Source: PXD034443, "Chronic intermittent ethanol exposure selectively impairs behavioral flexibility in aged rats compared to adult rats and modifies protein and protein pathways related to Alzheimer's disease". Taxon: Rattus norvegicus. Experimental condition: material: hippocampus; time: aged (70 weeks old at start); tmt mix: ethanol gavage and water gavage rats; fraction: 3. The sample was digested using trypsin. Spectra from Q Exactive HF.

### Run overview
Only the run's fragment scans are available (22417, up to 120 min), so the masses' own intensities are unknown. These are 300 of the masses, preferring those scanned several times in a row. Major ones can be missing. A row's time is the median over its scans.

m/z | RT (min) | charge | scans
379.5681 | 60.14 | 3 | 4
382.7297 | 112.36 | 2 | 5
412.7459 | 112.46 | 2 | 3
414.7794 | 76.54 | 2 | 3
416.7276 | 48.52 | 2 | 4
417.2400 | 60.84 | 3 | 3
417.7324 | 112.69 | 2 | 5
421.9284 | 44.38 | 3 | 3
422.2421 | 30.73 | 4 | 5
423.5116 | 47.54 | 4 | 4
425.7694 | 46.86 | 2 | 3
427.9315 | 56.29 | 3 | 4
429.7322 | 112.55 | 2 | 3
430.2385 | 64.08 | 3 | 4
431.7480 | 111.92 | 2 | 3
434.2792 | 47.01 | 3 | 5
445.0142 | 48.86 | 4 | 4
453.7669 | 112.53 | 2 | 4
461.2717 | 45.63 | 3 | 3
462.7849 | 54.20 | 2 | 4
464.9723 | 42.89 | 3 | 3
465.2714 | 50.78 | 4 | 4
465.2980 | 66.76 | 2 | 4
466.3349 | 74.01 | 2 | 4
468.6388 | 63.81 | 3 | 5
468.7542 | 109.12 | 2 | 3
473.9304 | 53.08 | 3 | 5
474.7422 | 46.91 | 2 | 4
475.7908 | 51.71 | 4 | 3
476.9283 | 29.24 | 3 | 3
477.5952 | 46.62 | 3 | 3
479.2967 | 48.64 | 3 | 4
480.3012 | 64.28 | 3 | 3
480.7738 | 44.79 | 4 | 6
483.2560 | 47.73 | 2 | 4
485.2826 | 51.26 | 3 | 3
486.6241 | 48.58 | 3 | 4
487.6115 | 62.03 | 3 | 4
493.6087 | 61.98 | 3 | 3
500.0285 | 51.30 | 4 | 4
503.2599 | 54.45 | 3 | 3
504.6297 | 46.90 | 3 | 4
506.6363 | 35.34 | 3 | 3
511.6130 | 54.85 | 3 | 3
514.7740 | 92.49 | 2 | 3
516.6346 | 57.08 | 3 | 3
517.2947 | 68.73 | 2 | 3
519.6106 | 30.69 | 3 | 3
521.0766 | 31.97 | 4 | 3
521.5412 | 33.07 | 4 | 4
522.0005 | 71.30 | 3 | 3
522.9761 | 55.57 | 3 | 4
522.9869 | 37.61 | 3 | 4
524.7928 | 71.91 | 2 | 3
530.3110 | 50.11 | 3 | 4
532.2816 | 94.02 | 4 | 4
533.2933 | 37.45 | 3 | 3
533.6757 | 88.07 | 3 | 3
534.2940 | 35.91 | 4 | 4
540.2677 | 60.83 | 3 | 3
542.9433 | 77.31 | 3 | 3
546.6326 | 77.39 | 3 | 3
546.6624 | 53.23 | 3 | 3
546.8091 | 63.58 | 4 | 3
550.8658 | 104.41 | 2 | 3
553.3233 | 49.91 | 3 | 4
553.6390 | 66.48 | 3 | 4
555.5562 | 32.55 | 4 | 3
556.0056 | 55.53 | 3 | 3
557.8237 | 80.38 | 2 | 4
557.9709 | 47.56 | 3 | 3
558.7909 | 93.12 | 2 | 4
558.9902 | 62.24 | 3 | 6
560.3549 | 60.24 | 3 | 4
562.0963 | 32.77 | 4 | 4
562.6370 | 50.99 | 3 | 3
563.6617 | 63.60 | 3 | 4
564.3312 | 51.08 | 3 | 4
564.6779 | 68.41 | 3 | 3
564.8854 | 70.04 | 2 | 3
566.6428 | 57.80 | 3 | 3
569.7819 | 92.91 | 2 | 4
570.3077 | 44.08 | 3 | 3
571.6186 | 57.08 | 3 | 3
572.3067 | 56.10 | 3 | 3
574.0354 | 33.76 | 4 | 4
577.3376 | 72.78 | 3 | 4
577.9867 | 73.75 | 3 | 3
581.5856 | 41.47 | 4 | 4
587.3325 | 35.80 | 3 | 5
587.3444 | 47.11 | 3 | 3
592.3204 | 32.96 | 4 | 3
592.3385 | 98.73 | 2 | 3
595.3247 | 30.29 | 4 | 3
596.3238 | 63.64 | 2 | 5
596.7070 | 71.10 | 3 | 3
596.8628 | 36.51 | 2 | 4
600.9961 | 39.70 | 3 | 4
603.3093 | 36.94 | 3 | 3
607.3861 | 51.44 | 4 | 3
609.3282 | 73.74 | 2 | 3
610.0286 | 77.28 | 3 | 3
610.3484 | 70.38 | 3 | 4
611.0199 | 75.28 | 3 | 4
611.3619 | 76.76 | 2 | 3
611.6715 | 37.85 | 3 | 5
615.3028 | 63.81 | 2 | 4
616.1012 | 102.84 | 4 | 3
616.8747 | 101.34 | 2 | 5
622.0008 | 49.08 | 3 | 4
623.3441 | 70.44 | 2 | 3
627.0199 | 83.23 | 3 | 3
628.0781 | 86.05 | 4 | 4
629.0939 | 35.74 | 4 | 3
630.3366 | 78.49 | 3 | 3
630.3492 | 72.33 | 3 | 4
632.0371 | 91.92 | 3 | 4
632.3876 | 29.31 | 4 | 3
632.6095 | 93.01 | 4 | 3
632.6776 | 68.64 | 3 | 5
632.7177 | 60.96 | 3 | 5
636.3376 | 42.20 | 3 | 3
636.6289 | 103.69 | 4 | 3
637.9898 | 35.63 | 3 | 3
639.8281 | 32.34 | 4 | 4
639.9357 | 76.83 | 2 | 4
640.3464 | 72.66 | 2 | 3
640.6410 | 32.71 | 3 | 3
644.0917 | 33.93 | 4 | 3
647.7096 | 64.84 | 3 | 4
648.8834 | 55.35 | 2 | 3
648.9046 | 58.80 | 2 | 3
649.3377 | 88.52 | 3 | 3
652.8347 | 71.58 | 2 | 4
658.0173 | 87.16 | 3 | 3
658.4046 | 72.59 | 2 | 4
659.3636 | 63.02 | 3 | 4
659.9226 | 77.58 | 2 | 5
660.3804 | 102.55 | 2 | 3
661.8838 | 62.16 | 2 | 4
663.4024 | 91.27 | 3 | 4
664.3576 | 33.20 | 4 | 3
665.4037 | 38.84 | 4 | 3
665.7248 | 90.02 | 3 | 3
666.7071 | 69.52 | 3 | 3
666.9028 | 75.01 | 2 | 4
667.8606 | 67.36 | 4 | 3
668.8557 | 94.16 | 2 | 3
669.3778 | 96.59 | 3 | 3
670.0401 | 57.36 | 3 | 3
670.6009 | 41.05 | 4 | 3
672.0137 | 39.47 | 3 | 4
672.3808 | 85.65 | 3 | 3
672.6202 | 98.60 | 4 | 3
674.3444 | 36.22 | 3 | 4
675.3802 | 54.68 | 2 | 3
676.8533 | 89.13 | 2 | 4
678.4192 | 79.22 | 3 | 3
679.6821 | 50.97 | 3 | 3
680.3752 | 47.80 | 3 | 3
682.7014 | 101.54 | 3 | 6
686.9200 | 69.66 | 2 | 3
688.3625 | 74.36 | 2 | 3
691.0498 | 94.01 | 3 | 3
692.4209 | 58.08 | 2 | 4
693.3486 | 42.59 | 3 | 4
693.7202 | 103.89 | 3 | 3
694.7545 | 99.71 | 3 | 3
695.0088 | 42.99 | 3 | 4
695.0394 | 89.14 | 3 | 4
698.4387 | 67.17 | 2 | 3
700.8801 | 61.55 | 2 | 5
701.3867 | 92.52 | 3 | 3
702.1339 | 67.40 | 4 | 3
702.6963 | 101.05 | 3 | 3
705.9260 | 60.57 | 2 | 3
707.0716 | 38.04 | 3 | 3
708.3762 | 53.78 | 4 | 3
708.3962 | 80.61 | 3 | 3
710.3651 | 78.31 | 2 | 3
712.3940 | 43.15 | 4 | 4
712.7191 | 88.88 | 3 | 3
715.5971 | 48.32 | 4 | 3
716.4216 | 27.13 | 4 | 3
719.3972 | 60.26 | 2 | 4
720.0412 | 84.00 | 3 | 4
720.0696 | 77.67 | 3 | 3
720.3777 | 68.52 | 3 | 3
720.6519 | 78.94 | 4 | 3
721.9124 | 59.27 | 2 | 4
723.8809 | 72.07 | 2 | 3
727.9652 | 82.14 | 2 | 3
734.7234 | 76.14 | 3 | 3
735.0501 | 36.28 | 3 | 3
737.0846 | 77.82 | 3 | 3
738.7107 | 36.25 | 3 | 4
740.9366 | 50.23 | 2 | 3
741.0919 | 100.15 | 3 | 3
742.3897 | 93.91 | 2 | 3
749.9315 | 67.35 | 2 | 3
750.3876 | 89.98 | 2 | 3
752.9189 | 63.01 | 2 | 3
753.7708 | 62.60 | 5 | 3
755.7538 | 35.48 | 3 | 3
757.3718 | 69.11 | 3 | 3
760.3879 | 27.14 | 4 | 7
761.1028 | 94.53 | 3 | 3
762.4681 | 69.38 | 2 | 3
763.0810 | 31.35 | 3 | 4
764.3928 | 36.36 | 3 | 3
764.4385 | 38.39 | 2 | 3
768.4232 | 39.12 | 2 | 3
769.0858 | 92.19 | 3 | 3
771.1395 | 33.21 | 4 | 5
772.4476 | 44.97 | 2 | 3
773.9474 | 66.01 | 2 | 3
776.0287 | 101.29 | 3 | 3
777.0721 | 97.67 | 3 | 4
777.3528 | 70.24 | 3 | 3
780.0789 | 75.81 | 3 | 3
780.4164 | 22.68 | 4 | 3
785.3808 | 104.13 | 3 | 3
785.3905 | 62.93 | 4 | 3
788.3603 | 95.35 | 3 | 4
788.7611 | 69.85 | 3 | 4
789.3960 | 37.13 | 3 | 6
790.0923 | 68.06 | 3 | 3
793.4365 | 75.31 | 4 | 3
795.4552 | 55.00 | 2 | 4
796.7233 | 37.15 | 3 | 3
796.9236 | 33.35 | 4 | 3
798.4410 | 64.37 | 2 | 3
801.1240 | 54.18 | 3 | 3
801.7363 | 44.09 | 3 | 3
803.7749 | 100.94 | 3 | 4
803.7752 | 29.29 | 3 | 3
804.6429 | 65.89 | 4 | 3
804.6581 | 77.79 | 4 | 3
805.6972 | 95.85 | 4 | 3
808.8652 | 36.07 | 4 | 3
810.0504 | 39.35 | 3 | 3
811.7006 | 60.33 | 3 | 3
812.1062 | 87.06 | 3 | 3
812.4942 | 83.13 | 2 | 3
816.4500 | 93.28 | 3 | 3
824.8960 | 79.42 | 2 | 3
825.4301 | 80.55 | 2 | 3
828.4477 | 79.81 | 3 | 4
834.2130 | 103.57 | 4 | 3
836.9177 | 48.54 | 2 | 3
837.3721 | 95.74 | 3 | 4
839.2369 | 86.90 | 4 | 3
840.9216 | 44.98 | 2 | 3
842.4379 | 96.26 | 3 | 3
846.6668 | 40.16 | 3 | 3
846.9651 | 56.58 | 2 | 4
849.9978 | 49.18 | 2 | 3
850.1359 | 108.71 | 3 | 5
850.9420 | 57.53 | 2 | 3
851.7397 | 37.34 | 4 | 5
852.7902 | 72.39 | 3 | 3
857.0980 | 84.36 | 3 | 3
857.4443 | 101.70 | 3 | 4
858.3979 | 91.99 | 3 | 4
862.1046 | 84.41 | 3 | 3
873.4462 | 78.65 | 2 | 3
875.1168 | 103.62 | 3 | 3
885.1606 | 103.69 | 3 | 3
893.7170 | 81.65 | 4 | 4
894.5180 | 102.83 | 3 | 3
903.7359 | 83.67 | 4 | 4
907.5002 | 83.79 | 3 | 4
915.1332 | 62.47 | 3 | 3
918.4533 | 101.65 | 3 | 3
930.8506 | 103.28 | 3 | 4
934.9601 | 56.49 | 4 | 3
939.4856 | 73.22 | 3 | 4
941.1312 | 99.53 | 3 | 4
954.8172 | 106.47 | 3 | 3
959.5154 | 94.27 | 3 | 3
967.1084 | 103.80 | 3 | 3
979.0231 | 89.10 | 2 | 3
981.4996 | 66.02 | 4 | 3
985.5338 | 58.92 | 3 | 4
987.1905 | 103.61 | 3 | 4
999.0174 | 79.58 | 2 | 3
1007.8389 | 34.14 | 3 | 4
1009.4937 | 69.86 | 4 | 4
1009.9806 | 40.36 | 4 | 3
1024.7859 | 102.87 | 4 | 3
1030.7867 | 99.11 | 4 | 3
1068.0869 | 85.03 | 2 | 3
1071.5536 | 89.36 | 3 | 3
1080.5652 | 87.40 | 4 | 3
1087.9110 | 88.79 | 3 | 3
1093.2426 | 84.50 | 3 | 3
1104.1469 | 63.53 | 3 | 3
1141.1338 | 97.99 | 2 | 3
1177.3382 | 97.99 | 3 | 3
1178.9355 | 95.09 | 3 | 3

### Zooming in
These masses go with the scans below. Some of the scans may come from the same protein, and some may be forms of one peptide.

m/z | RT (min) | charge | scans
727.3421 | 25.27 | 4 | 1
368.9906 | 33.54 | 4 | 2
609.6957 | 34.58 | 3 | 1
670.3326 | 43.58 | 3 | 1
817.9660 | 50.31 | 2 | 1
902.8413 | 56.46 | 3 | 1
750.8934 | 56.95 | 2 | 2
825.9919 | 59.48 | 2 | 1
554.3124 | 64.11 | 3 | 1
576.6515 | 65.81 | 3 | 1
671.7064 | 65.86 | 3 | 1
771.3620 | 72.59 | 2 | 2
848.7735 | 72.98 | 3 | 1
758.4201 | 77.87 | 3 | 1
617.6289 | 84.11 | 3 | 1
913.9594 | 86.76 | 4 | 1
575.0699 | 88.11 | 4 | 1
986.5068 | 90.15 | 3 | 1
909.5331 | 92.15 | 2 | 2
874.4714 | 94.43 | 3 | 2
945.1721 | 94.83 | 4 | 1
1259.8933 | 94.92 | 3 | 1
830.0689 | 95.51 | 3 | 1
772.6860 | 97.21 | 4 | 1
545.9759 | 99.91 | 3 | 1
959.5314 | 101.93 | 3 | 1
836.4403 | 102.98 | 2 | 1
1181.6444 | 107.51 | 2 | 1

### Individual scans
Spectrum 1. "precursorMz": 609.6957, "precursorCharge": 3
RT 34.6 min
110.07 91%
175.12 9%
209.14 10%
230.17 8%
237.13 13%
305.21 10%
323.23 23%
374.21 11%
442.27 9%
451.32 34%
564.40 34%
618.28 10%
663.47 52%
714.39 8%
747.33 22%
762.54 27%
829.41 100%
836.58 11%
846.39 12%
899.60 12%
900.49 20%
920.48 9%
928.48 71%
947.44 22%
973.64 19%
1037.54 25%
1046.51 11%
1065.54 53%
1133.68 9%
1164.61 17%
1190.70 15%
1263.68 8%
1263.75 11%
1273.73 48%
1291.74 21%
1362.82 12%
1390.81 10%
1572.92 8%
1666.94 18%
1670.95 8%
Match: [TMTpro]-HSGQDVHVVLK[TMTpro] - secure
Protein: NSFL1 cofactor p47 (Nsfl1c, O35987)
Peak labels:
829.41 b_5
110.07 imm H
928.48 b_6
1065.54 b_7
663.47 y_3
451.32 y_1
564.40 y_2
762.54 y_4
1037.54 a_7
900.49 a_6
1164.61 b_8
237.13 internal VH
899.60 y_5
305.21 intact tag
209.14 internal VH-CO
442.27 b_1
1263.68 b_9
714.39 b_4

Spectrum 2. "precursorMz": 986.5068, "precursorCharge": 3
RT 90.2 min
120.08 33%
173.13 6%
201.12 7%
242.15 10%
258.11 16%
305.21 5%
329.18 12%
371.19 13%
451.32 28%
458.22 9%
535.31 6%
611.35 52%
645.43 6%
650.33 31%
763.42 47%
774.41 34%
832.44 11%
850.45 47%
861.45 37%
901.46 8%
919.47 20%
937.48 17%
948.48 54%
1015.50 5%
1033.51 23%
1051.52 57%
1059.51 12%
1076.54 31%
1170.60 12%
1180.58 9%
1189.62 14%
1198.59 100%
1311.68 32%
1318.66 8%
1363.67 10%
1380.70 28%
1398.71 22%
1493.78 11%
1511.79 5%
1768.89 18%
Match: [TMTpro]-TEDLSSNFLSLQEIQSSYC[Carbamidomethyl]K[TMTpro] - secure
Protein: Myotubularin-related protein 12 (Mtmr12, Q5FVM6)
Peak labels:
1198.59 b_8
1051.52 b_7
948.48 y_5
611.35 y_2
763.42 b_4
850.45 b_5
861.45 y_4
774.41 y_3
120.08 imm F
1311.68 b_9
650.33 b_3
1076.54 y_6
451.32 y_1
1380.70 b_10-H2O
1033.51 b_7-H2O
1398.71 b_10
919.47 b_6-H2O
1768.89 b_13
937.48 b_6
258.11 internal QE
1189.62 y_7
371.19 internal LQE
329.18 internal SLQ
1170.60 a_8
1059.51 y_6-NH3
832.44 b_5-H2O
1493.78 b_11-H2O
242.15 internal LQ
1180.58 b_8-H2O
458.22 internal SLQE
1318.66 y_8
201.12 internal LS
173.13 internal LS-CO
535.31 b_2
305.21 intact tag
1511.79 b_11

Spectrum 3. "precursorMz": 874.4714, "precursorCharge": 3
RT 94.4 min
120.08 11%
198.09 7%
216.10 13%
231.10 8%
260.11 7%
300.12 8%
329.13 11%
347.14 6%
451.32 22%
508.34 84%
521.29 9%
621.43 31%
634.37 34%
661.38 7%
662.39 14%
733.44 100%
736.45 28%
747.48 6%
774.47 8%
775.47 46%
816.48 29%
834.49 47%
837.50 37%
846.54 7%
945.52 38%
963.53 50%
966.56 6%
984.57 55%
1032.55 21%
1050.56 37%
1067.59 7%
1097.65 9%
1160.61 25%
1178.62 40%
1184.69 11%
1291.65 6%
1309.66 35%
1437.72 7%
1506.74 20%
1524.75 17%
Match: [TMTpro]-SELVTESQMQSIFTDIGK[TMTpro] - secure
Protein: Nucleoporin 160 (Nup160, D3ZBL6)
Peak labels:
733.44 b_4
508.34 y_2
984.57 y_6
963.53 b_6
834.49 b_5
1178.62 b_8
945.52 b_6-H2O
837.50 y_5
1050.56 b_7
1309.66 b_9
634.37 b_3
621.43 y_3
816.48 b_5-H2O
736.45 y_4
1160.61 b_8-H2O
451.32 y_1
1032.55 b_7-H2O
1506.74 b_11-H2O
1524.75 b_11
216.10 internal SQ
329.13 internal SQM-H2O
120.08 imm F
1184.69 y_8
521.29 b_2
1097.65 y_7
231.10 internal TE
198.09 internal SQ-H2O
1437.72 b_10
260.11 internal QM
966.56 y_6-H2O
1291.65 b_9-H2O
347.14 internal SQM

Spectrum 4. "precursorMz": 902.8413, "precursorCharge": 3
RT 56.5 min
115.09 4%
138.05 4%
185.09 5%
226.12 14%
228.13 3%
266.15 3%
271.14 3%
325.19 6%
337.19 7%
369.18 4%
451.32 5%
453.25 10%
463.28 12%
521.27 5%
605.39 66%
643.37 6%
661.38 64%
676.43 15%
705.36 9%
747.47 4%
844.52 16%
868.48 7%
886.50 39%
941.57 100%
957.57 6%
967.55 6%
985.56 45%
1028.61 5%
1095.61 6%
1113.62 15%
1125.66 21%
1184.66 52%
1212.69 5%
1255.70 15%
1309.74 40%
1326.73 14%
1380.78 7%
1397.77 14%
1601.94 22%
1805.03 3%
Match: [TMTpro]-GTPTPQVQAAAAPSPSPPAAPGK[TMTpro] - secure
Protein: LBH domain containing 2 (Lbhd2, A0ABK0LLT7)
Peak labels:
941.57 y_7
605.39 y_3
661.38 b_4
1184.66 b_9
985.56 b_7
1309.74 y_11
886.50 b_6
1125.66 y_9
844.52 y_6
1113.62 b_8
1255.70 b_10
676.43 y_4
1326.73 b_11
226.12 internal PQ
1397.77 b_12
463.28 b_2
453.25 internal PQVQ
337.19 internal PPAA
868.48 b_6-H2O
1380.78 y_12
643.37 b_4-H2O
325.19 internal PQV
1095.61 b_8-H2O
967.55 b_7-H2O
957.57 a_7
185.09 internal PS
521.27 internal PSPPAA
451.32 y_1
1212.69 y_10
1028.61 y_8
747.47 y_5
369.18 internal PSPS
271.14 internal QAA
228.13 internal QV
266.15 internal PPA

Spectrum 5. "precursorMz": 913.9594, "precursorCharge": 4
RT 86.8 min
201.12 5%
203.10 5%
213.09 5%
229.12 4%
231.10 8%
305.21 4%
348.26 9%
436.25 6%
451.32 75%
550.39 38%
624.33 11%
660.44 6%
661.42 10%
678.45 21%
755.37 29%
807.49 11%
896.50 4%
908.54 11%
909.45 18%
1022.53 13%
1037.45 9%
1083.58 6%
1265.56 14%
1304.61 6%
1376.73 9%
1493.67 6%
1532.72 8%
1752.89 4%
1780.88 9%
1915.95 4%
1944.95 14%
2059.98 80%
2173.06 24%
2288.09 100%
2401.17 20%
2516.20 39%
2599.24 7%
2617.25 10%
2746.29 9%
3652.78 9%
Match: [TMTpro]-MSTMPGLPTRPC[Carbamidomethyl]FYDIDLDTETEQVK[TMTpro] - probable
Protein: Monofunctional C1-tetrahydrofolate synthase, mitochondrial (Mthfd1l, B2GUZ3)
Peak labels:
451.32 y_1
550.39 y_2
755.37 b_4
678.45 y_3
909.45 b_6
1022.53 b_7
908.54 y_5
807.49 y_4
624.33 b_3
661.42 y_3-NH3
1376.73 b_10
1780.88 b_13
231.10 internal TE
2599.24 b_20-NH3
436.25 b_1
660.44 y_3-H2O
203.10 internal TE-CO
213.09 internal TE-H2O
201.12 internal DI-CO
229.12 internal DI
305.21 intact tag
1752.89 a_13

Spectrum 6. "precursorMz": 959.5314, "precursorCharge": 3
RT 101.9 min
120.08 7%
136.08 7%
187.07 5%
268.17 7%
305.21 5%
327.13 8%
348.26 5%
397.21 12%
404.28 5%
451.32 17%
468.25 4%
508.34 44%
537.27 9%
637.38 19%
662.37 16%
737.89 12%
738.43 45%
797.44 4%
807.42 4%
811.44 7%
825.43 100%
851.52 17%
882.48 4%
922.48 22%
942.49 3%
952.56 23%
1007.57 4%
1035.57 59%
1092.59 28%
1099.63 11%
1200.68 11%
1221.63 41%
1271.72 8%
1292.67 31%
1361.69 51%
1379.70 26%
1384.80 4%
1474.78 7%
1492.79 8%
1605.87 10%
Match: [TMTpro]-VEEYPIGEASILATFTITEGK[TMTpro] - secure
Protein: Translation initiation factor IF-2, mitochondrial (Mtif2, A0ABZ3NN93)
Peak labels:
825.43 b_4
1035.57 b_6
1361.69 b_10-H2O
738.43 y_4
508.34 y_2
1221.63 b_8
1292.67 b_9
1092.59 b_7
1379.70 b_10
952.56 y_6
922.48 b_5
637.38 y_3
451.32 y_1
851.52 y_5
662.37 b_3
397.21 internal PIGE
1200.68 y_8
1099.63 y_7
1605.87 b_12
1492.79 b_11
1271.72 y_9
136.08 imm Y
120.08 imm F
268.17 internal PIG
1474.78 b_11-H2O
187.07 internal GE
404.28 b_1
305.21 intact tag
797.44 a_4
1007.57 a_6
807.42 b_4-H2O
1384.80 y_10
468.25 internal PIGEA

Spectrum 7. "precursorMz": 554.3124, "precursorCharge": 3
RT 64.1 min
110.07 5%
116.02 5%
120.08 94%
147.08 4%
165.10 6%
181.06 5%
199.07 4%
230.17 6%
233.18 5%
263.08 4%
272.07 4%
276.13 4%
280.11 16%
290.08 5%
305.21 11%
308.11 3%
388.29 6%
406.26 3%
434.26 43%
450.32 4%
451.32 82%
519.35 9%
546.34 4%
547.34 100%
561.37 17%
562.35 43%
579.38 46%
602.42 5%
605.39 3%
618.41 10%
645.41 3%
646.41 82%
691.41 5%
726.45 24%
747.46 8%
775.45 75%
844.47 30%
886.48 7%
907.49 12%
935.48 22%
Match: [TMTpro]-ELVEC[Carbamidomethyl]FQK[TMTpro] - secure
Protein: Delta(3,5)-Delta(2,4)-dienoyl-CoA isomerase, mitochondrial (Ech1, Q62651)
Peak labels:
547.34 b_2
120.08 imm F
451.32 y_1
646.41 b_3
775.45 b_4
579.38 y_2
434.26 b_1
562.35 y_2-NH3
726.45 y_3
935.48 b_5
561.37 y_2-H2O
280.11 internal C[Carbamidomethyl]F-CO
907.49 a_5
305.21 intact tag
618.41 a_3
519.35 a_2
747.46 a_4
886.48 y_4
290.08 internal EC[Carbamidomethyl]
272.07 internal EC[Carbamidomethyl]-H2O
276.13 internal FQ
308.11 internal C[Carbamidomethyl]F
406.26 a_1

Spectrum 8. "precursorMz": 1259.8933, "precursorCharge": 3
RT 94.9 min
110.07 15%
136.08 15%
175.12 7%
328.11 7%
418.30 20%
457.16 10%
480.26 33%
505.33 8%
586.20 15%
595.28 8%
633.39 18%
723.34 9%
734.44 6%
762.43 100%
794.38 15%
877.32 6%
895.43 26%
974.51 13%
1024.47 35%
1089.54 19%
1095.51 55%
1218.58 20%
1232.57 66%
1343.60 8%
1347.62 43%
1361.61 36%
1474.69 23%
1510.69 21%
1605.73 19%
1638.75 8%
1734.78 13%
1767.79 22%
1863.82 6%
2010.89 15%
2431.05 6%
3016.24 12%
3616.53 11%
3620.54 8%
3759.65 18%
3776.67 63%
Match: [TMTpro]-LSGAEPDDEEYQEFEEMLEHAETAQDFASR - secure
Protein: Vacuole membrane protein 1 (Vmp1, Q91ZQ0)
Peak labels:
762.43 b_5
1232.57 y_11
1095.51 y_10
1347.62 b_10
1361.61 y_12
1024.47 y_9
480.26 y_4
895.43 y_8
1474.69 y_13
1767.79 b_13
1510.69 b_11
1218.58 b_9
418.30 b_1
1089.54 b_8
1605.73 y_14
633.39 b_4
794.38 y_7
136.08 imm Y
586.20 internal PDDEE
2010.89 y_17
110.07 imm H
1734.78 y_15
974.51 b_7
3016.24 y_25
457.16 internal EPDD
723.34 y_6
505.33 b_2
595.28 y_5
1638.75 b_12
1343.60 y_12-H2O
328.11 internal PDD
175.12 y_1
734.44 a_5
1863.82 y_16
2431.05 y_20

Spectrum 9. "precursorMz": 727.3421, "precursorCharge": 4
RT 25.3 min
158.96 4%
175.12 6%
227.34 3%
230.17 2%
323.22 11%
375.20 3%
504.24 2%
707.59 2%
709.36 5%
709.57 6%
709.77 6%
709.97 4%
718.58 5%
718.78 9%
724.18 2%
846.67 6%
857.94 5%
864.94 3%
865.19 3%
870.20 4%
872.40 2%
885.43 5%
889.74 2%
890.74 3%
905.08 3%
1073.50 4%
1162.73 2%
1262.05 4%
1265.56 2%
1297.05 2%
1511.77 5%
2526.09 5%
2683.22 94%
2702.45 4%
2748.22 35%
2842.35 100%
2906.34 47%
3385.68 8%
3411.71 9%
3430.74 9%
Match: [TMTpro]-K[TMTpro]EEEEEEEENRM[Oxidation]SEEAER - probable
Protein: Family with sequence similarity 177, member A1 (Fam177a1, A0ABK0LN17)
Peak labels:
2906.34 prec
175.12 y_1
1511.77 b_7
885.43 b_9^2+
1073.50 y_9-CH4SO
375.20 y_3
504.24 y_4

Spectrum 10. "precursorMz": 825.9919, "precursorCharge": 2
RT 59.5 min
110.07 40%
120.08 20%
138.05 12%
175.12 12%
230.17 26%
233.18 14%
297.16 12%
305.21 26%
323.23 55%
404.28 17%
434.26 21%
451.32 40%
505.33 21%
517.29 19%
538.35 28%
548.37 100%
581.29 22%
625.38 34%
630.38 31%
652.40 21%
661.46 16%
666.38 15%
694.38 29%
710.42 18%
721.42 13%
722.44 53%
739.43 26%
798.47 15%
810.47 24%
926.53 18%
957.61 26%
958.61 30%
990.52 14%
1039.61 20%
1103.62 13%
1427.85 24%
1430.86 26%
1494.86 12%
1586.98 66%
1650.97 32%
Match: [TMTpro]-EM[Oxidation]IPAQLPK[TMTpro] - secure
Protein: 2-hydroxyacyl-CoA lyase 2 (Ilvbl, A6K931)
Peak labels:
548.37 y_2
451.32 y_1
1650.97 prec
630.38 b_3-CH4SO
958.61 y_6 isotope
694.38 b_3
305.21 intact tag
957.61 y_6
581.29 b_2
434.26 b_1
1039.61 b_7-CH4SO
517.29 b_2-CH4SO
926.53 b_6-CH4SO
661.46 y_3
666.38 a_3
798.47 b_5-CH4SO
990.52 b_6
1103.62 b_7
297.16 internal PAQ

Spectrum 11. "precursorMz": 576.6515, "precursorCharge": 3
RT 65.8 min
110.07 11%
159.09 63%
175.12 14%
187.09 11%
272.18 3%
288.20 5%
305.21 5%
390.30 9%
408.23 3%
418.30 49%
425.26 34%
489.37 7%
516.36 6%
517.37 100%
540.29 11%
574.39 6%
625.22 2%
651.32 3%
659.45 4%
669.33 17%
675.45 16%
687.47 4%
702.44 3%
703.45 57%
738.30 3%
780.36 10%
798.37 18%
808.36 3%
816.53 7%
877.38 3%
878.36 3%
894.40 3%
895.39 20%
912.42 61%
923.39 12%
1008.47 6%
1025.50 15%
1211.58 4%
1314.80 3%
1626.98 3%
Match: [TMTpro]-LVWINEEDHLR - secure
Protein: Creatine kinase B-type (Ckb, P07335)
Peak labels:
517.37 b_2
159.09 imm W
912.42 y_7
703.45 b_3
418.30 b_1
425.26 y_3
895.39 y_7-NH3
798.37 y_6
669.33 y_5
675.45 a_3
1025.50 y_8
175.12 y_1
540.29 y_4
110.07 imm H
780.36 y_6-H2O
390.30 a_1
489.37 a_2
816.53 b_4
1008.47 y_8-NH3
288.20 y_2
305.21 intact tag
1211.58 y_9
894.40 y_7-H2O
408.23 y_3-NH3
651.32 y_5-H2O

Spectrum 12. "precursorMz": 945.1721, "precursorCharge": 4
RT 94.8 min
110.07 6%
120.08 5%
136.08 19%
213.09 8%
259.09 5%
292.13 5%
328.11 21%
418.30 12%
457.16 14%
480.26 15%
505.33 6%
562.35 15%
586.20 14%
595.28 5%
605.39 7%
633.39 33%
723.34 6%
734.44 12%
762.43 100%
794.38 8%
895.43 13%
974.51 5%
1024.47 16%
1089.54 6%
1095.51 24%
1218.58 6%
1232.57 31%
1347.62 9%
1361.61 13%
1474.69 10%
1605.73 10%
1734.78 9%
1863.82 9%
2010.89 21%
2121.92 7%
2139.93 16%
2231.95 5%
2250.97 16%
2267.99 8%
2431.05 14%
The same neutral mass as scan 8, in a different charge state and at about the same time. Recurring here: that scan's y_11, y_12, y_13, y_14, y_15, y_16, y_17 and y_20.
Match: [TMTpro]-LSGAEPDDEEYQEFEEMLEHAETAQDFASR - secure
Protein: Vacuole membrane protein 1 (Vmp1, Q91ZQ0)
Peak labels:
762.43 b_5
633.39 b_4
1232.57 y_11
1095.51 y_10
328.11 internal PDD
2010.89 y_17
136.08 imm Y
2139.93 y_18
1024.47 y_9
2250.97 y_19-NH3
480.26 y_4
562.35 b_3
457.16 internal EPDD
586.20 internal PDDEE
2431.05 y_20
895.43 y_8
1361.61 y_12
734.44 a_5
418.30 b_1
1474.69 y_13
1605.73 y_14
1863.82 y_16
1734.78 y_15
1347.62 b_10
2267.99 y_19
213.09 internal PD
794.38 y_7
2121.92 y_18-H2O
605.39 a_4
1089.54 b_8
505.33 b_2
110.07 imm H
723.34 y_6
1218.58 b_9
974.51 b_7
259.09 internal EE
292.13 internal YQ
120.08 imm F
595.28 y_5

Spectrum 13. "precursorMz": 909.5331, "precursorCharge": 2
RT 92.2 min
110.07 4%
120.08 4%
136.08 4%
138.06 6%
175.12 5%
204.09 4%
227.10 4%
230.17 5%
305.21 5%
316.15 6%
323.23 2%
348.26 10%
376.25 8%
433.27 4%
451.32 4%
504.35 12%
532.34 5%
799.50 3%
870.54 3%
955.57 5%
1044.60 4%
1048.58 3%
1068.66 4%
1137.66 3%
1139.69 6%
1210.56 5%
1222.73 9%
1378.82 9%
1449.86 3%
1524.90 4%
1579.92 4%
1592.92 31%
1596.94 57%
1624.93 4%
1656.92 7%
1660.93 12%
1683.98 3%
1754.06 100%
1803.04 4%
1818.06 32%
Match: [TMTpro]-AGVM[Oxidation]ALANLLQIQR - probable
Protein: RNA transcription, translation and transport factor protein (Rtraf, Q6QI16)
Peak labels:
1818.06 prec
504.35 a_3
348.26 a_1
1222.73 y_11-CH4SO
1378.82 y_13-CH4SO
376.25 b_1
1139.69 y_10
955.57 y_8
175.12 y_1
532.34 b_3
305.21 intact tag
433.27 b_2
1068.66 y_9
799.50 b_6-CH4SO
870.54 b_7-CH4SO
1048.58 b_8

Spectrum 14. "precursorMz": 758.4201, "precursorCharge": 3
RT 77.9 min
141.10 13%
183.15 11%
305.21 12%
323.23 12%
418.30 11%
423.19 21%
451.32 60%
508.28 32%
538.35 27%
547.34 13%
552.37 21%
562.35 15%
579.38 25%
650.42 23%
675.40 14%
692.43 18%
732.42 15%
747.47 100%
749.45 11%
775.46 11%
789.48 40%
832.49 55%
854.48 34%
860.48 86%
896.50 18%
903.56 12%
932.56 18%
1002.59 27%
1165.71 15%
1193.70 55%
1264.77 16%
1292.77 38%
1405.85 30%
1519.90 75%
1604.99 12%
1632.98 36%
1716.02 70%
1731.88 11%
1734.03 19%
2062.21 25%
Match: [TMTpro]-LEQGQPID[Dehydrated]DLMPAQK[TMTpro] - uncertain; else [TMTpro]-LEQGQPIDD[Dehydrated]LMPAQK[TMTpro] - uncertain
Protein: Creatine kinase B-type (Ckb, P07335)
Peak labels, taking the likeliest candidate:
747.47 y_4
860.48 b_5
451.32 y_1
832.49 a_5
579.38 y_2
650.42 y_3
423.19 internal PID[Dehydrated]D
732.42 b_4
562.35 y_2-NH3
675.40 b_3
547.34 b_2
305.21 intact tag
418.30 b_1

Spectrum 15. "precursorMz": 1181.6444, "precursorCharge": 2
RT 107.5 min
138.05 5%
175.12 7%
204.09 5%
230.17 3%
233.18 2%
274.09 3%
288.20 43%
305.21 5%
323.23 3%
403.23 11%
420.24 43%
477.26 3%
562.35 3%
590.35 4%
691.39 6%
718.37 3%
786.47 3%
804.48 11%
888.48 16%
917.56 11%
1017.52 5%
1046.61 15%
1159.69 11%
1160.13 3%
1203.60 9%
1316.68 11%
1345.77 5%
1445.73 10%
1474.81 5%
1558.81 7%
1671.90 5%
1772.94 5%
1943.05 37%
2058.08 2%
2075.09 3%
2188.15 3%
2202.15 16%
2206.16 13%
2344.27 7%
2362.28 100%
Match: [TMTpro]-N[Deamidated]GLTLIELWEGLTVDDIR - secure
Protein: Succinyl-CoA:3-ketoacid coenzyme A transferase 1, mitochondrial (Oxct1, B2GV06)
Peak labels:
2362.28 prec
420.24 b_1
288.20 y_2
1943.05 y_17
888.48 y_8
1046.61 b_7
917.56 b_6
1159.69 b_8
403.23 y_3
1316.68 y_11
804.48 b_5
1445.73 y_12
1203.60 y_10
175.12 y_1
1558.81 y_13
691.39 b_4
1345.77 b_9
1017.52 y_9
1671.90 y_14
1772.94 y_15
305.21 intact tag
1474.81 b_10
590.35 b_3
718.37 y_6
786.47 b_5-H2O
477.26 b_2
2075.09 b_16
562.35 a_3
2058.08 b_16-NH3

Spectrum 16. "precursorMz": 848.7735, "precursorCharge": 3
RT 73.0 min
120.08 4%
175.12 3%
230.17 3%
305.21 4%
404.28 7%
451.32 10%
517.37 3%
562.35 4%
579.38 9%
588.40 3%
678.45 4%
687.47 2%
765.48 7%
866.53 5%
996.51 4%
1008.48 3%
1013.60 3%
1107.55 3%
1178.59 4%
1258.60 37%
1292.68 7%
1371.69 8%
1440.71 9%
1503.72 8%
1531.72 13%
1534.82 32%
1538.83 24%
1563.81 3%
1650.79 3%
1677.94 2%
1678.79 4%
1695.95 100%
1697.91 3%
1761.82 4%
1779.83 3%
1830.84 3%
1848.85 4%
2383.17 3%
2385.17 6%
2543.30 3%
Match: [TMTpro]-RDAGYEFDIC[Carbamidomethyl]FTSVQK[TMTpro] - secure
Protein: Phosphoglycerate mutase 1 (Pgam1, P25113)
Peak labels:
1258.60 b_8
1531.72 b_10
451.32 y_1
579.38 y_2
1371.69 b_9
1503.72 a_10
765.48 y_4
866.53 y_5
1848.85 b_13-H2O
1678.79 b_11
562.35 y_2-NH3
120.08 imm F
996.51 b_6
678.45 y_3
305.21 intact tag
1761.82 b_12-H2O
1650.79 a_11
1779.83 b_12
1013.60 y_6

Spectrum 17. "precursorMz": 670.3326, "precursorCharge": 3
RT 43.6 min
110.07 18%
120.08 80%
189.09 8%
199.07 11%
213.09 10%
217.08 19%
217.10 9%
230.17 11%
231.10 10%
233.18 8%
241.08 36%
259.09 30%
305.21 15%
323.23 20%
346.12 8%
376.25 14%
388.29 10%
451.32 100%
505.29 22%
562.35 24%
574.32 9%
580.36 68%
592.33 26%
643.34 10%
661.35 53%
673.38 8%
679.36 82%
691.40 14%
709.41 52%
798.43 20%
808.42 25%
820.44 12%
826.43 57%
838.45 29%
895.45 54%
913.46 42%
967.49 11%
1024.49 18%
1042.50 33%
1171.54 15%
Match: [TMTpro]-AESSFSEEEEEK[TMTpro] - secure
Protein: COMM domain containing 10 (Commd10, Q68FS9)
Peak labels:
451.32 y_1
679.36 b_4
120.08 imm F
580.36 y_2
826.43 b_5
895.45 b_6-H2O
661.35 b_4-H2O
709.41 y_3
913.46 b_6
241.08 internal EE-H2O
1042.50 b_7
259.09 internal EE
838.45 y_4
592.33 b_3
808.42 b_5-H2O
562.35 y_2-H2O
505.29 b_2
798.43 a_5
217.08 internal ES
1024.49 b_7-H2O
305.21 intact tag
1171.54 b_8
376.25 b_1
691.40 y_3-H2O
820.44 y_4-H2O
199.07 internal ES-H2O
967.49 y_5
231.10 internal EE-CO
574.32 b_3-H2O
346.12 internal SEE
189.09 internal ES-CO

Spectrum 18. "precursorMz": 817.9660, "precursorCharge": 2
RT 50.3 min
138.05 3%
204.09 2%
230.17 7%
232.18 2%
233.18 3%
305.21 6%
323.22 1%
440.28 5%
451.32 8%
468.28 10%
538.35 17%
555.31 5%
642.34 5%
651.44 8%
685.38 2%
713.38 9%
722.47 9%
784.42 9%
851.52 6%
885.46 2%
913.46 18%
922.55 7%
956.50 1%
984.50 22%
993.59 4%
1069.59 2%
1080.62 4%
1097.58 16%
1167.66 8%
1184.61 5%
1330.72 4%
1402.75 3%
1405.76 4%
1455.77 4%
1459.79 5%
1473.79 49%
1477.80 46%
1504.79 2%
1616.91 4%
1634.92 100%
Match: [TMTpro]-YSSAAEAISK[TMTpro] - secure
Protein: Carbonic anhydrase 1 (Ca1, B0BNN3)
Peak labels:
1634.92 prec
984.50 b_7
913.46 b_6
538.35 y_2
1097.58 b_8
468.28 b_1
784.42 b_5
722.47 y_4
713.38 b_4
1167.66 y_9
451.32 y_1
651.44 y_3
922.55 y_6
851.52 y_5
305.21 intact tag
1184.61 b_9
642.34 b_3
440.28 a_1
555.31 b_2
993.59 y_7
1080.62 y_8
685.38 a_4
885.46 a_6
1069.59 a_8
956.50 a_7

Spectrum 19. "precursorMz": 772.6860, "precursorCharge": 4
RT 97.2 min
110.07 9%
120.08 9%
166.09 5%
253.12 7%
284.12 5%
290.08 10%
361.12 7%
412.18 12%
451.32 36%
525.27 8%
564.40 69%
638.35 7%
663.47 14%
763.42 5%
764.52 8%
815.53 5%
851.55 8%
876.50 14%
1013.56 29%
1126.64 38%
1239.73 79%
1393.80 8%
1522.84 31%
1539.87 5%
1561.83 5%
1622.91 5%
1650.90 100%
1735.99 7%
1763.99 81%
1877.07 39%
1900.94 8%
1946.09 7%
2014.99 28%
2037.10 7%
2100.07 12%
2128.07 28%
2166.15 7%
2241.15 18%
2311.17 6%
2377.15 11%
Match: [TMTpro]-EEVTLHLLPGEQLLC[Carbamidomethyl]EASTVLK[TMTpro] - secure
Protein: Myotubularin-related protein 12 (Mtmr12, Q5FVM6)
Peak labels:
1650.90 b_12
1763.99 b_13
1239.73 b_8
564.40 y_2
1877.07 b_14
1126.64 b_7
451.32 y_1
1522.84 b_11
1013.56 b_6
876.50 b_5
663.47 y_3
412.18 internal PGEQ
290.08 internal C[Carbamidomethyl]E
110.07 imm H
851.55 y_5
764.52 y_4
525.27 internal PGEQL
1393.80 b_10
2166.15 b_16
1735.99 a_13
361.12 internal C[Carbamidomethyl]EA
2037.10 b_15
638.35 internal PGEQLL
1622.91 a_12
284.12 internal PGE
763.42 b_4

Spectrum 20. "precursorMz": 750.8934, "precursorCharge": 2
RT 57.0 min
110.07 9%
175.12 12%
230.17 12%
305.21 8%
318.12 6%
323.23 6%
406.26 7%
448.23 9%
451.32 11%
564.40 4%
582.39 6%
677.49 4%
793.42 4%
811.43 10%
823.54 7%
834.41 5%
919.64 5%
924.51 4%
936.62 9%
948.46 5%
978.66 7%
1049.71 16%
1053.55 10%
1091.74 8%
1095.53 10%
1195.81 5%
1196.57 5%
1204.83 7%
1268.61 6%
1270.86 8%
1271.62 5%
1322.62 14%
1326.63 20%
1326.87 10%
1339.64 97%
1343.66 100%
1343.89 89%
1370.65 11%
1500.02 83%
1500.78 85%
Match: [TMTpro]-TFNGSIELC[Carbamidomethyl]R - probable
Protein: Rho guanine nucleotide exchange factor 2 (Arhgef2, Q5FVC2)
Peak labels:
1500.78 prec
175.12 y_1
1053.55 b_7
1095.53 y_9
811.43 b_5
448.23 y_3
305.21 intact tag
406.26 b_1
318.12 y_2-NH3
834.41 y_7
948.46 y_8
924.51 b_6
793.42 b_5-H2O

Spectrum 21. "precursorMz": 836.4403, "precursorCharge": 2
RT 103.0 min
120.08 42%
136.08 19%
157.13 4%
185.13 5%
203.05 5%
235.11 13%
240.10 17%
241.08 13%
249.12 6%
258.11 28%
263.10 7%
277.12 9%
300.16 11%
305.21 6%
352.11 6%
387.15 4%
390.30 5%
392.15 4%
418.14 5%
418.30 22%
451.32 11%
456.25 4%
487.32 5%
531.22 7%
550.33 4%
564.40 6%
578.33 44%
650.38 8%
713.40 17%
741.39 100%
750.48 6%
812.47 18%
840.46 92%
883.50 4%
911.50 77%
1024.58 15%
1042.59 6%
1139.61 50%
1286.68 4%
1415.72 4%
Match: [Acetyl]-C[Carbamidomethyl]TNIVYEWLK[TMTpro] - probable
Protein: Sterile alpha motif domain-containing protein 5 (Samd5, A0A8I6ABZ6)
Peak labels:
136.08 imm Y
1024.58 y_5-H2O
451.32 y_1
531.22 b_4
564.40 y_2
1042.59 y_5
750.48 y_3
305.21 intact tag
203.05 b_1
418.14 b_3

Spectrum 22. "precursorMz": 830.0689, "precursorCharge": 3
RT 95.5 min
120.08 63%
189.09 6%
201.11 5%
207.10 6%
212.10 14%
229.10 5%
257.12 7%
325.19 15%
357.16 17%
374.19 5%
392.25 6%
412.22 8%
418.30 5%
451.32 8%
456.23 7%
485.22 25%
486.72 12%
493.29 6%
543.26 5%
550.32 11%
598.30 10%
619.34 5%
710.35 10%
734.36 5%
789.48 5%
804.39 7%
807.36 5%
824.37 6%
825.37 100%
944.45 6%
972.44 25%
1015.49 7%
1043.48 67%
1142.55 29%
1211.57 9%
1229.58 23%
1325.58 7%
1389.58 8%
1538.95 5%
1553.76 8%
Match: [TMTpro]-STGC[Carbamidomethyl]DFAVSPNLMPMQQIST - secure
Protein: Succinyl-CoA:3-ketoacid coenzyme A transferase 1, mitochondrial (Oxct1, B2GV06)
Peak labels:
825.37 b_5
1043.48 b_7
120.08 imm F
1142.55 b_8
972.44 b_6
485.22 internal PMQQ
1229.58 b_9
357.16 internal PMQ
325.19 internal PNL
212.10 internal PN
550.32 b_3
710.35 b_4
598.30 internal PMQQI
1211.57 b_9-H2O
412.22 internal SPNL
1553.76 b_12
456.23 internal PNLM
804.39 y_7
1015.49 a_7
257.12 internal QQ
944.45 a_6
207.10 y_2
493.29 b_2
392.25 b_1
189.09 y_2-H2O
229.10 internal MP
807.36 b_5-H2O
201.11 internal MP-CO

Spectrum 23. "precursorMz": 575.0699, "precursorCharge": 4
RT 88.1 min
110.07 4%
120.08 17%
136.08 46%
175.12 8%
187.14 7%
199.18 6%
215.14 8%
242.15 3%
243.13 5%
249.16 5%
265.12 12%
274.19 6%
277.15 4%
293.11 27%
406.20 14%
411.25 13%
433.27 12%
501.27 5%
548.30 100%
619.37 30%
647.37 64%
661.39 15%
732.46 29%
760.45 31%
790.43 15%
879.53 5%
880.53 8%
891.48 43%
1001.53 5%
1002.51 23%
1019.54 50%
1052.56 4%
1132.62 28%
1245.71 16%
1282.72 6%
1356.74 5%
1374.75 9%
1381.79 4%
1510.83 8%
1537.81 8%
Match: [TMTpro]-QDVIYELIQTELHHVR - secure
Protein: Rho guanine nucleotide exchange factor 2 (Arhgef2, Q5FVC2)
Peak labels:
548.30 b_2
647.37 b_3
1019.54 y_8
136.08 imm Y
891.48 y_7
760.45 b_4
619.37 a_3
732.46 a_4
1132.62 y_9
293.11 internal YE
1002.51 y_8-NH3
1245.71 y_10
661.39 y_5
790.43 y_6
406.20 internal IYE
411.25 y_3
265.12 internal YE-CO
433.27 b_1
1374.75 y_11
1537.81 y_12
175.12 y_1
215.14 internal EL-CO
274.19 y_2
501.27 y_8-H2O^2+
243.13 internal EL
1356.74 y_11-H2O
249.16 internal IY-CO
1001.53 y_8-H2O
1052.56 b_6
277.15 internal IY
110.07 imm H
242.15 internal IQ

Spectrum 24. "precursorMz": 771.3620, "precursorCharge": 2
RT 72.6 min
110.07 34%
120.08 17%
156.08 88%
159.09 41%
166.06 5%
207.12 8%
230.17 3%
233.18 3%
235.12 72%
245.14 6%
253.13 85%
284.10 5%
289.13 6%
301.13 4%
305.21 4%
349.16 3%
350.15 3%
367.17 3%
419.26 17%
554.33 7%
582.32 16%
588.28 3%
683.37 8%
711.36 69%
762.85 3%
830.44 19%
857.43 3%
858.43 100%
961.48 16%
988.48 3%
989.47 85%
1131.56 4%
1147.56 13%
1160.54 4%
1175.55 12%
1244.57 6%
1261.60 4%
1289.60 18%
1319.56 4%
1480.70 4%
Match: [TMTpro]-NYEFMWNPH - secure
Protein: Creatine kinase B-type (Ckb, P07335)
Peak labels:
858.43 b_4
156.08 y_1
253.13 y_2
989.47 b_5
235.12 y_2-H2O
711.36 b_3
159.09 imm W
110.07 imm H
830.44 a_4
1289.60 b_7
120.08 imm F
419.26 b_1
582.32 b_2
961.48 a_5
1147.56 a_6
1175.55 b_6
683.37 a_3
554.33 a_2
305.21 intact tag
1261.60 a_7
301.13 internal WN
350.15 y_3-NH3
349.16 y_3-H2O
367.17 y_3
762.85 prec-NH3^2+

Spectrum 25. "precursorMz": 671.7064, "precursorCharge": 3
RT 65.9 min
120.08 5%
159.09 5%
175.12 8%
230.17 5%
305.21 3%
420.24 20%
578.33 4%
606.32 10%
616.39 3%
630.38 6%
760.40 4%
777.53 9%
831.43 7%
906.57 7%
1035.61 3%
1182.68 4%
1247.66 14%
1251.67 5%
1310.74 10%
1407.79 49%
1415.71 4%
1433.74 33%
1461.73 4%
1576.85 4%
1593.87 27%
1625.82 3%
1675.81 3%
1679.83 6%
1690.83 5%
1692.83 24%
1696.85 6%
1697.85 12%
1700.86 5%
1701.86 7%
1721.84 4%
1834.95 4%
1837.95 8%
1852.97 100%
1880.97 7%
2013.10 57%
Match: [TMTpro]-DWPGAFEEGLK[TMTpro]R - secure
Protein: PEX5-related protein (Pex5l, Q925N3)
Peak labels:
2013.10 prec
1407.79 y_10
1593.87 y_11
420.24 b_1
606.32 b_2
1310.74 y_9
777.53 y_4
175.12 y_1
906.57 y_5
831.43 b_5
120.08 imm F
159.09 imm W
760.40 b_4
1182.68 y_7
1576.85 y_11-NH3
578.33 a_2
305.21 intact tag
1035.61 y_6

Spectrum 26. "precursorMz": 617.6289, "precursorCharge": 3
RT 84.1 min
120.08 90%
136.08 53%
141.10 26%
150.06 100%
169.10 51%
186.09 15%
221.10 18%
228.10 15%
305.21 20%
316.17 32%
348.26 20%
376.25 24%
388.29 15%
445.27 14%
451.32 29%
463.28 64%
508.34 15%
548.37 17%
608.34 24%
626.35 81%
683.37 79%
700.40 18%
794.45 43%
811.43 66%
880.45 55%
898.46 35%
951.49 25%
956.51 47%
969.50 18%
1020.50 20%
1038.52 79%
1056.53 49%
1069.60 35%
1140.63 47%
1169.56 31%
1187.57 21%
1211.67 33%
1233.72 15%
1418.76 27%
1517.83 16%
Match: [TMTpro]-ASYGQSASMPAFAGAM - secure
Protein: Pcyox1l protein (Pcyox1l, B5DEI0)
Peak labels:
150.06 y_1
120.08 imm F
626.35 b_3
683.37 b_4
1038.52 b_8-H2O
811.43 b_5
463.28 b_2
880.45 b_6-H2O
136.08 imm Y
169.10 internal PA
1056.53 b_8
898.46 b_6
316.17 internal PAF
1169.56 b_9-H2O
141.10 internal PA-CO
951.49 b_7-H2O
376.25 b_1
608.34 b_3-H2O
1187.57 b_9
305.21 intact tag
348.26 a_1
221.10 y_2
969.50 b_7
186.09 internal GQ
445.27 b_2-H2O

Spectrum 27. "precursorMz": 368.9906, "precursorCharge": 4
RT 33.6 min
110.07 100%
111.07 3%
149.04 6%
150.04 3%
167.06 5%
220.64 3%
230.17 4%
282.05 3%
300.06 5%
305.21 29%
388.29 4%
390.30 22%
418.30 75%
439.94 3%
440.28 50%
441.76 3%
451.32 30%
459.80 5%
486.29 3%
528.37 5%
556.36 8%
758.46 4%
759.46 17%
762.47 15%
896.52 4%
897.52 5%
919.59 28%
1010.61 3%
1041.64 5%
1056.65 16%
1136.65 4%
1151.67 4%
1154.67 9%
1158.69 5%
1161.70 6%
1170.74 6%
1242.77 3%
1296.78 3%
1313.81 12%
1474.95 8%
Match: unknown

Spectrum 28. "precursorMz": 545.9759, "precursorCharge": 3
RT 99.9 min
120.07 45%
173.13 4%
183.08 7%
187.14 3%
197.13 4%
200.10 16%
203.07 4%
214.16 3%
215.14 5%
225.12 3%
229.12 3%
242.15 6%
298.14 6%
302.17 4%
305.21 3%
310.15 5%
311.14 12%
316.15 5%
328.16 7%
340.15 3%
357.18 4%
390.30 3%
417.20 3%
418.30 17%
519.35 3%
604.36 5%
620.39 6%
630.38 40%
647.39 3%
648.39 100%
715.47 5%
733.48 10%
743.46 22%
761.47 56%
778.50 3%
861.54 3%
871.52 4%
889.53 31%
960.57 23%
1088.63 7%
Match: [TMTpro]-LETIQAQLDSLT - secure
Protein: COMM domain containing 10 (Commd10, Q68FS9)
Peak labels:
648.39 b_3
761.47 b_4
120.07 y_1
630.38 b_3-H2O
889.53 b_5
960.57 b_6
743.46 b_4-H2O
418.30 b_1
200.10 internal QA
733.48 a_4
1088.63 b_7
328.16 internal QAQ
242.15 internal IQ
620.39 a_3
298.14 internal LDS-H2O
215.14 y_2-H2O
316.15 internal LDS
302.17 y_3-H2O
871.52 b_5-H2O
203.07 internal DS
357.18 internal QLD
390.30 a_1
305.21 intact tag
229.12 internal LD
861.54 a_5
214.16 internal IQ-CO
417.20 y_4-H2O
519.35 a_2

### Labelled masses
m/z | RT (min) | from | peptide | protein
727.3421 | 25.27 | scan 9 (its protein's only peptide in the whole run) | [TMTpro]-K[TMTpro]EEEEEEEENRM[Oxidation]SEEAER | Fam177a1 (rests on one peptide)
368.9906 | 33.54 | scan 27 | unlabelled | -
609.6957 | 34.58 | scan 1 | [TMTpro]-HSGQDVHVVLK[TMTpro] | Nsfl1c
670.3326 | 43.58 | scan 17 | [TMTpro]-AESSFSEEEEEK[TMTpro] | Commd10
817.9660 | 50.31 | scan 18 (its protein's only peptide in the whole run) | [TMTpro]-YSSAAEAISK[TMTpro] | Ca1 (rests on one peptide)
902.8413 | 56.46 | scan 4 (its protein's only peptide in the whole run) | [TMTpro]-GTPTPQVQAAAAPSPSPPAAPGK[TMTpro] | Lbhd2 (rests on one peptide)
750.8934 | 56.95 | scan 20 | [TMTpro]-TFNGSIELC[Carbamidomethyl]R | Arhgef2
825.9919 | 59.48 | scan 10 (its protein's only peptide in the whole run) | [TMTpro]-EM[Oxidation]IPAQLPK[TMTpro] | Ilvbl (rests on one peptide)
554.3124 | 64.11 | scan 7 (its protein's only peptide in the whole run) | [TMTpro]-ELVEC[Carbamidomethyl]FQK[TMTpro] | Ech1 (rests on one peptide)
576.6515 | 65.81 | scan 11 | [TMTpro]-LVWINEEDHLR | Ckb
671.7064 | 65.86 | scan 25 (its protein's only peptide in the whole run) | [TMTpro]-DWPGAFEEGLK[TMTpro]R | Pex5l (rests on one peptide)
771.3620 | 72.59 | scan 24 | [TMTpro]-NYEFMWNPH | Ckb
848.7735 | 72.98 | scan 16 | [TMTpro]-RDAGYEFDIC[Carbamidomethyl]FTSVQK[TMTpro] | Pgam1
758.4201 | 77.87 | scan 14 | [TMTpro]-LEQGQPID[Dehydrated]DLMPAQK[TMTpro] (site uncertain) | Ckb
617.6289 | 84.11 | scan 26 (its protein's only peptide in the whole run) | [TMTpro]-ASYGQSASMPAFAGAM | Pcyox1l (rests on one peptide)
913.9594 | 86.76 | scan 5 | [TMTpro]-MSTMPGLPTRPC[Carbamidomethyl]FYDIDLDTETEQVK[TMTpro] | Mthfd1l
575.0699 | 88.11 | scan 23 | [TMTpro]-QDVIYELIQTELHHVR | Arhgef2
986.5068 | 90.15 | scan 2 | [TMTpro]-TEDLSSNFLSLQEIQSSYC[Carbamidomethyl]K[TMTpro] | Mtmr12
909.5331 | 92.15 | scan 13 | [TMTpro]-AGVM[Oxidation]ALANLLQIQR | Rtraf
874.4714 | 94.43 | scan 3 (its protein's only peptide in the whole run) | [TMTpro]-SELVTESQMQSIFTDIGK[TMTpro] | Nup160 (rests on one peptide)
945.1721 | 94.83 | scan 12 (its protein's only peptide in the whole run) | [TMTpro]-LSGAEPDDEEYQEFEEMLEHAETAQDFASR | Vmp1 (rests on one peptide)
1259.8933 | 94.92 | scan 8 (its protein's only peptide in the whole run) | [TMTpro]-LSGAEPDDEEYQEFEEMLEHAETAQDFASR | Vmp1 (rests on one peptide)
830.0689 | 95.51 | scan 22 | [TMTpro]-STGC[Carbamidomethyl]DFAVSPNLMPMQQIST | Oxct1
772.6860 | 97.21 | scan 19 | [TMTpro]-EEVTLHLLPGEQLLC[Carbamidomethyl]EASTVLK[TMTpro] | Mtmr12
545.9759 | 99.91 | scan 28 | [TMTpro]-LETIQAQLDSLT | Commd10
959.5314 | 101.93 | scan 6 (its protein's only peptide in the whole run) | [TMTpro]-VEEYPIGEASILATFTITEGK[TMTpro] | Mtif2 (rests on one peptide)
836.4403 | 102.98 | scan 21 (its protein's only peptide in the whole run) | [Acetyl]-C[Carbamidomethyl]TNIVYEWLK[TMTpro] | Samd5 (rests on one peptide)
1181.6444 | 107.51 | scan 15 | [TMTpro]-N[Deamidated]GLTLIELWEGLTVDDIR | Oxct1

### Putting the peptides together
- Scans 2 and 19: 2 peptides of Myotubularin-related protein 12 (Mtmr12, Q5FVM6). These scans cover residues 40-61 and 315-334 of its 748 residues.
- Scans 11, 14 and 24: 3 peptides of Creatine kinase B-type (Ckb, P07335). These scans cover residues 226-236, 268-276 and 367-381 of its 381 residues.
- Scans 15 and 22: 2 peptides of Succinyl-CoA:3-ketoacid coenzyme A transferase 1, mitochondrial (Oxct1, B2GV06). These scans cover residues 482-499 and 501-520 of its 520 residues.
- Scans 17 and 28: 2 peptides of COMM domain containing 10 (Commd10, Q68FS9). These scans cover residues 45-56 and 232-243 of its 243 residues.
- Scans 20 and 23: 2 peptides of Rho guanine nucleotide exchange factor 2 (Arhgef2, Q5FVC2). These scans cover residues 238-253 and 706-715 of its 985 residues.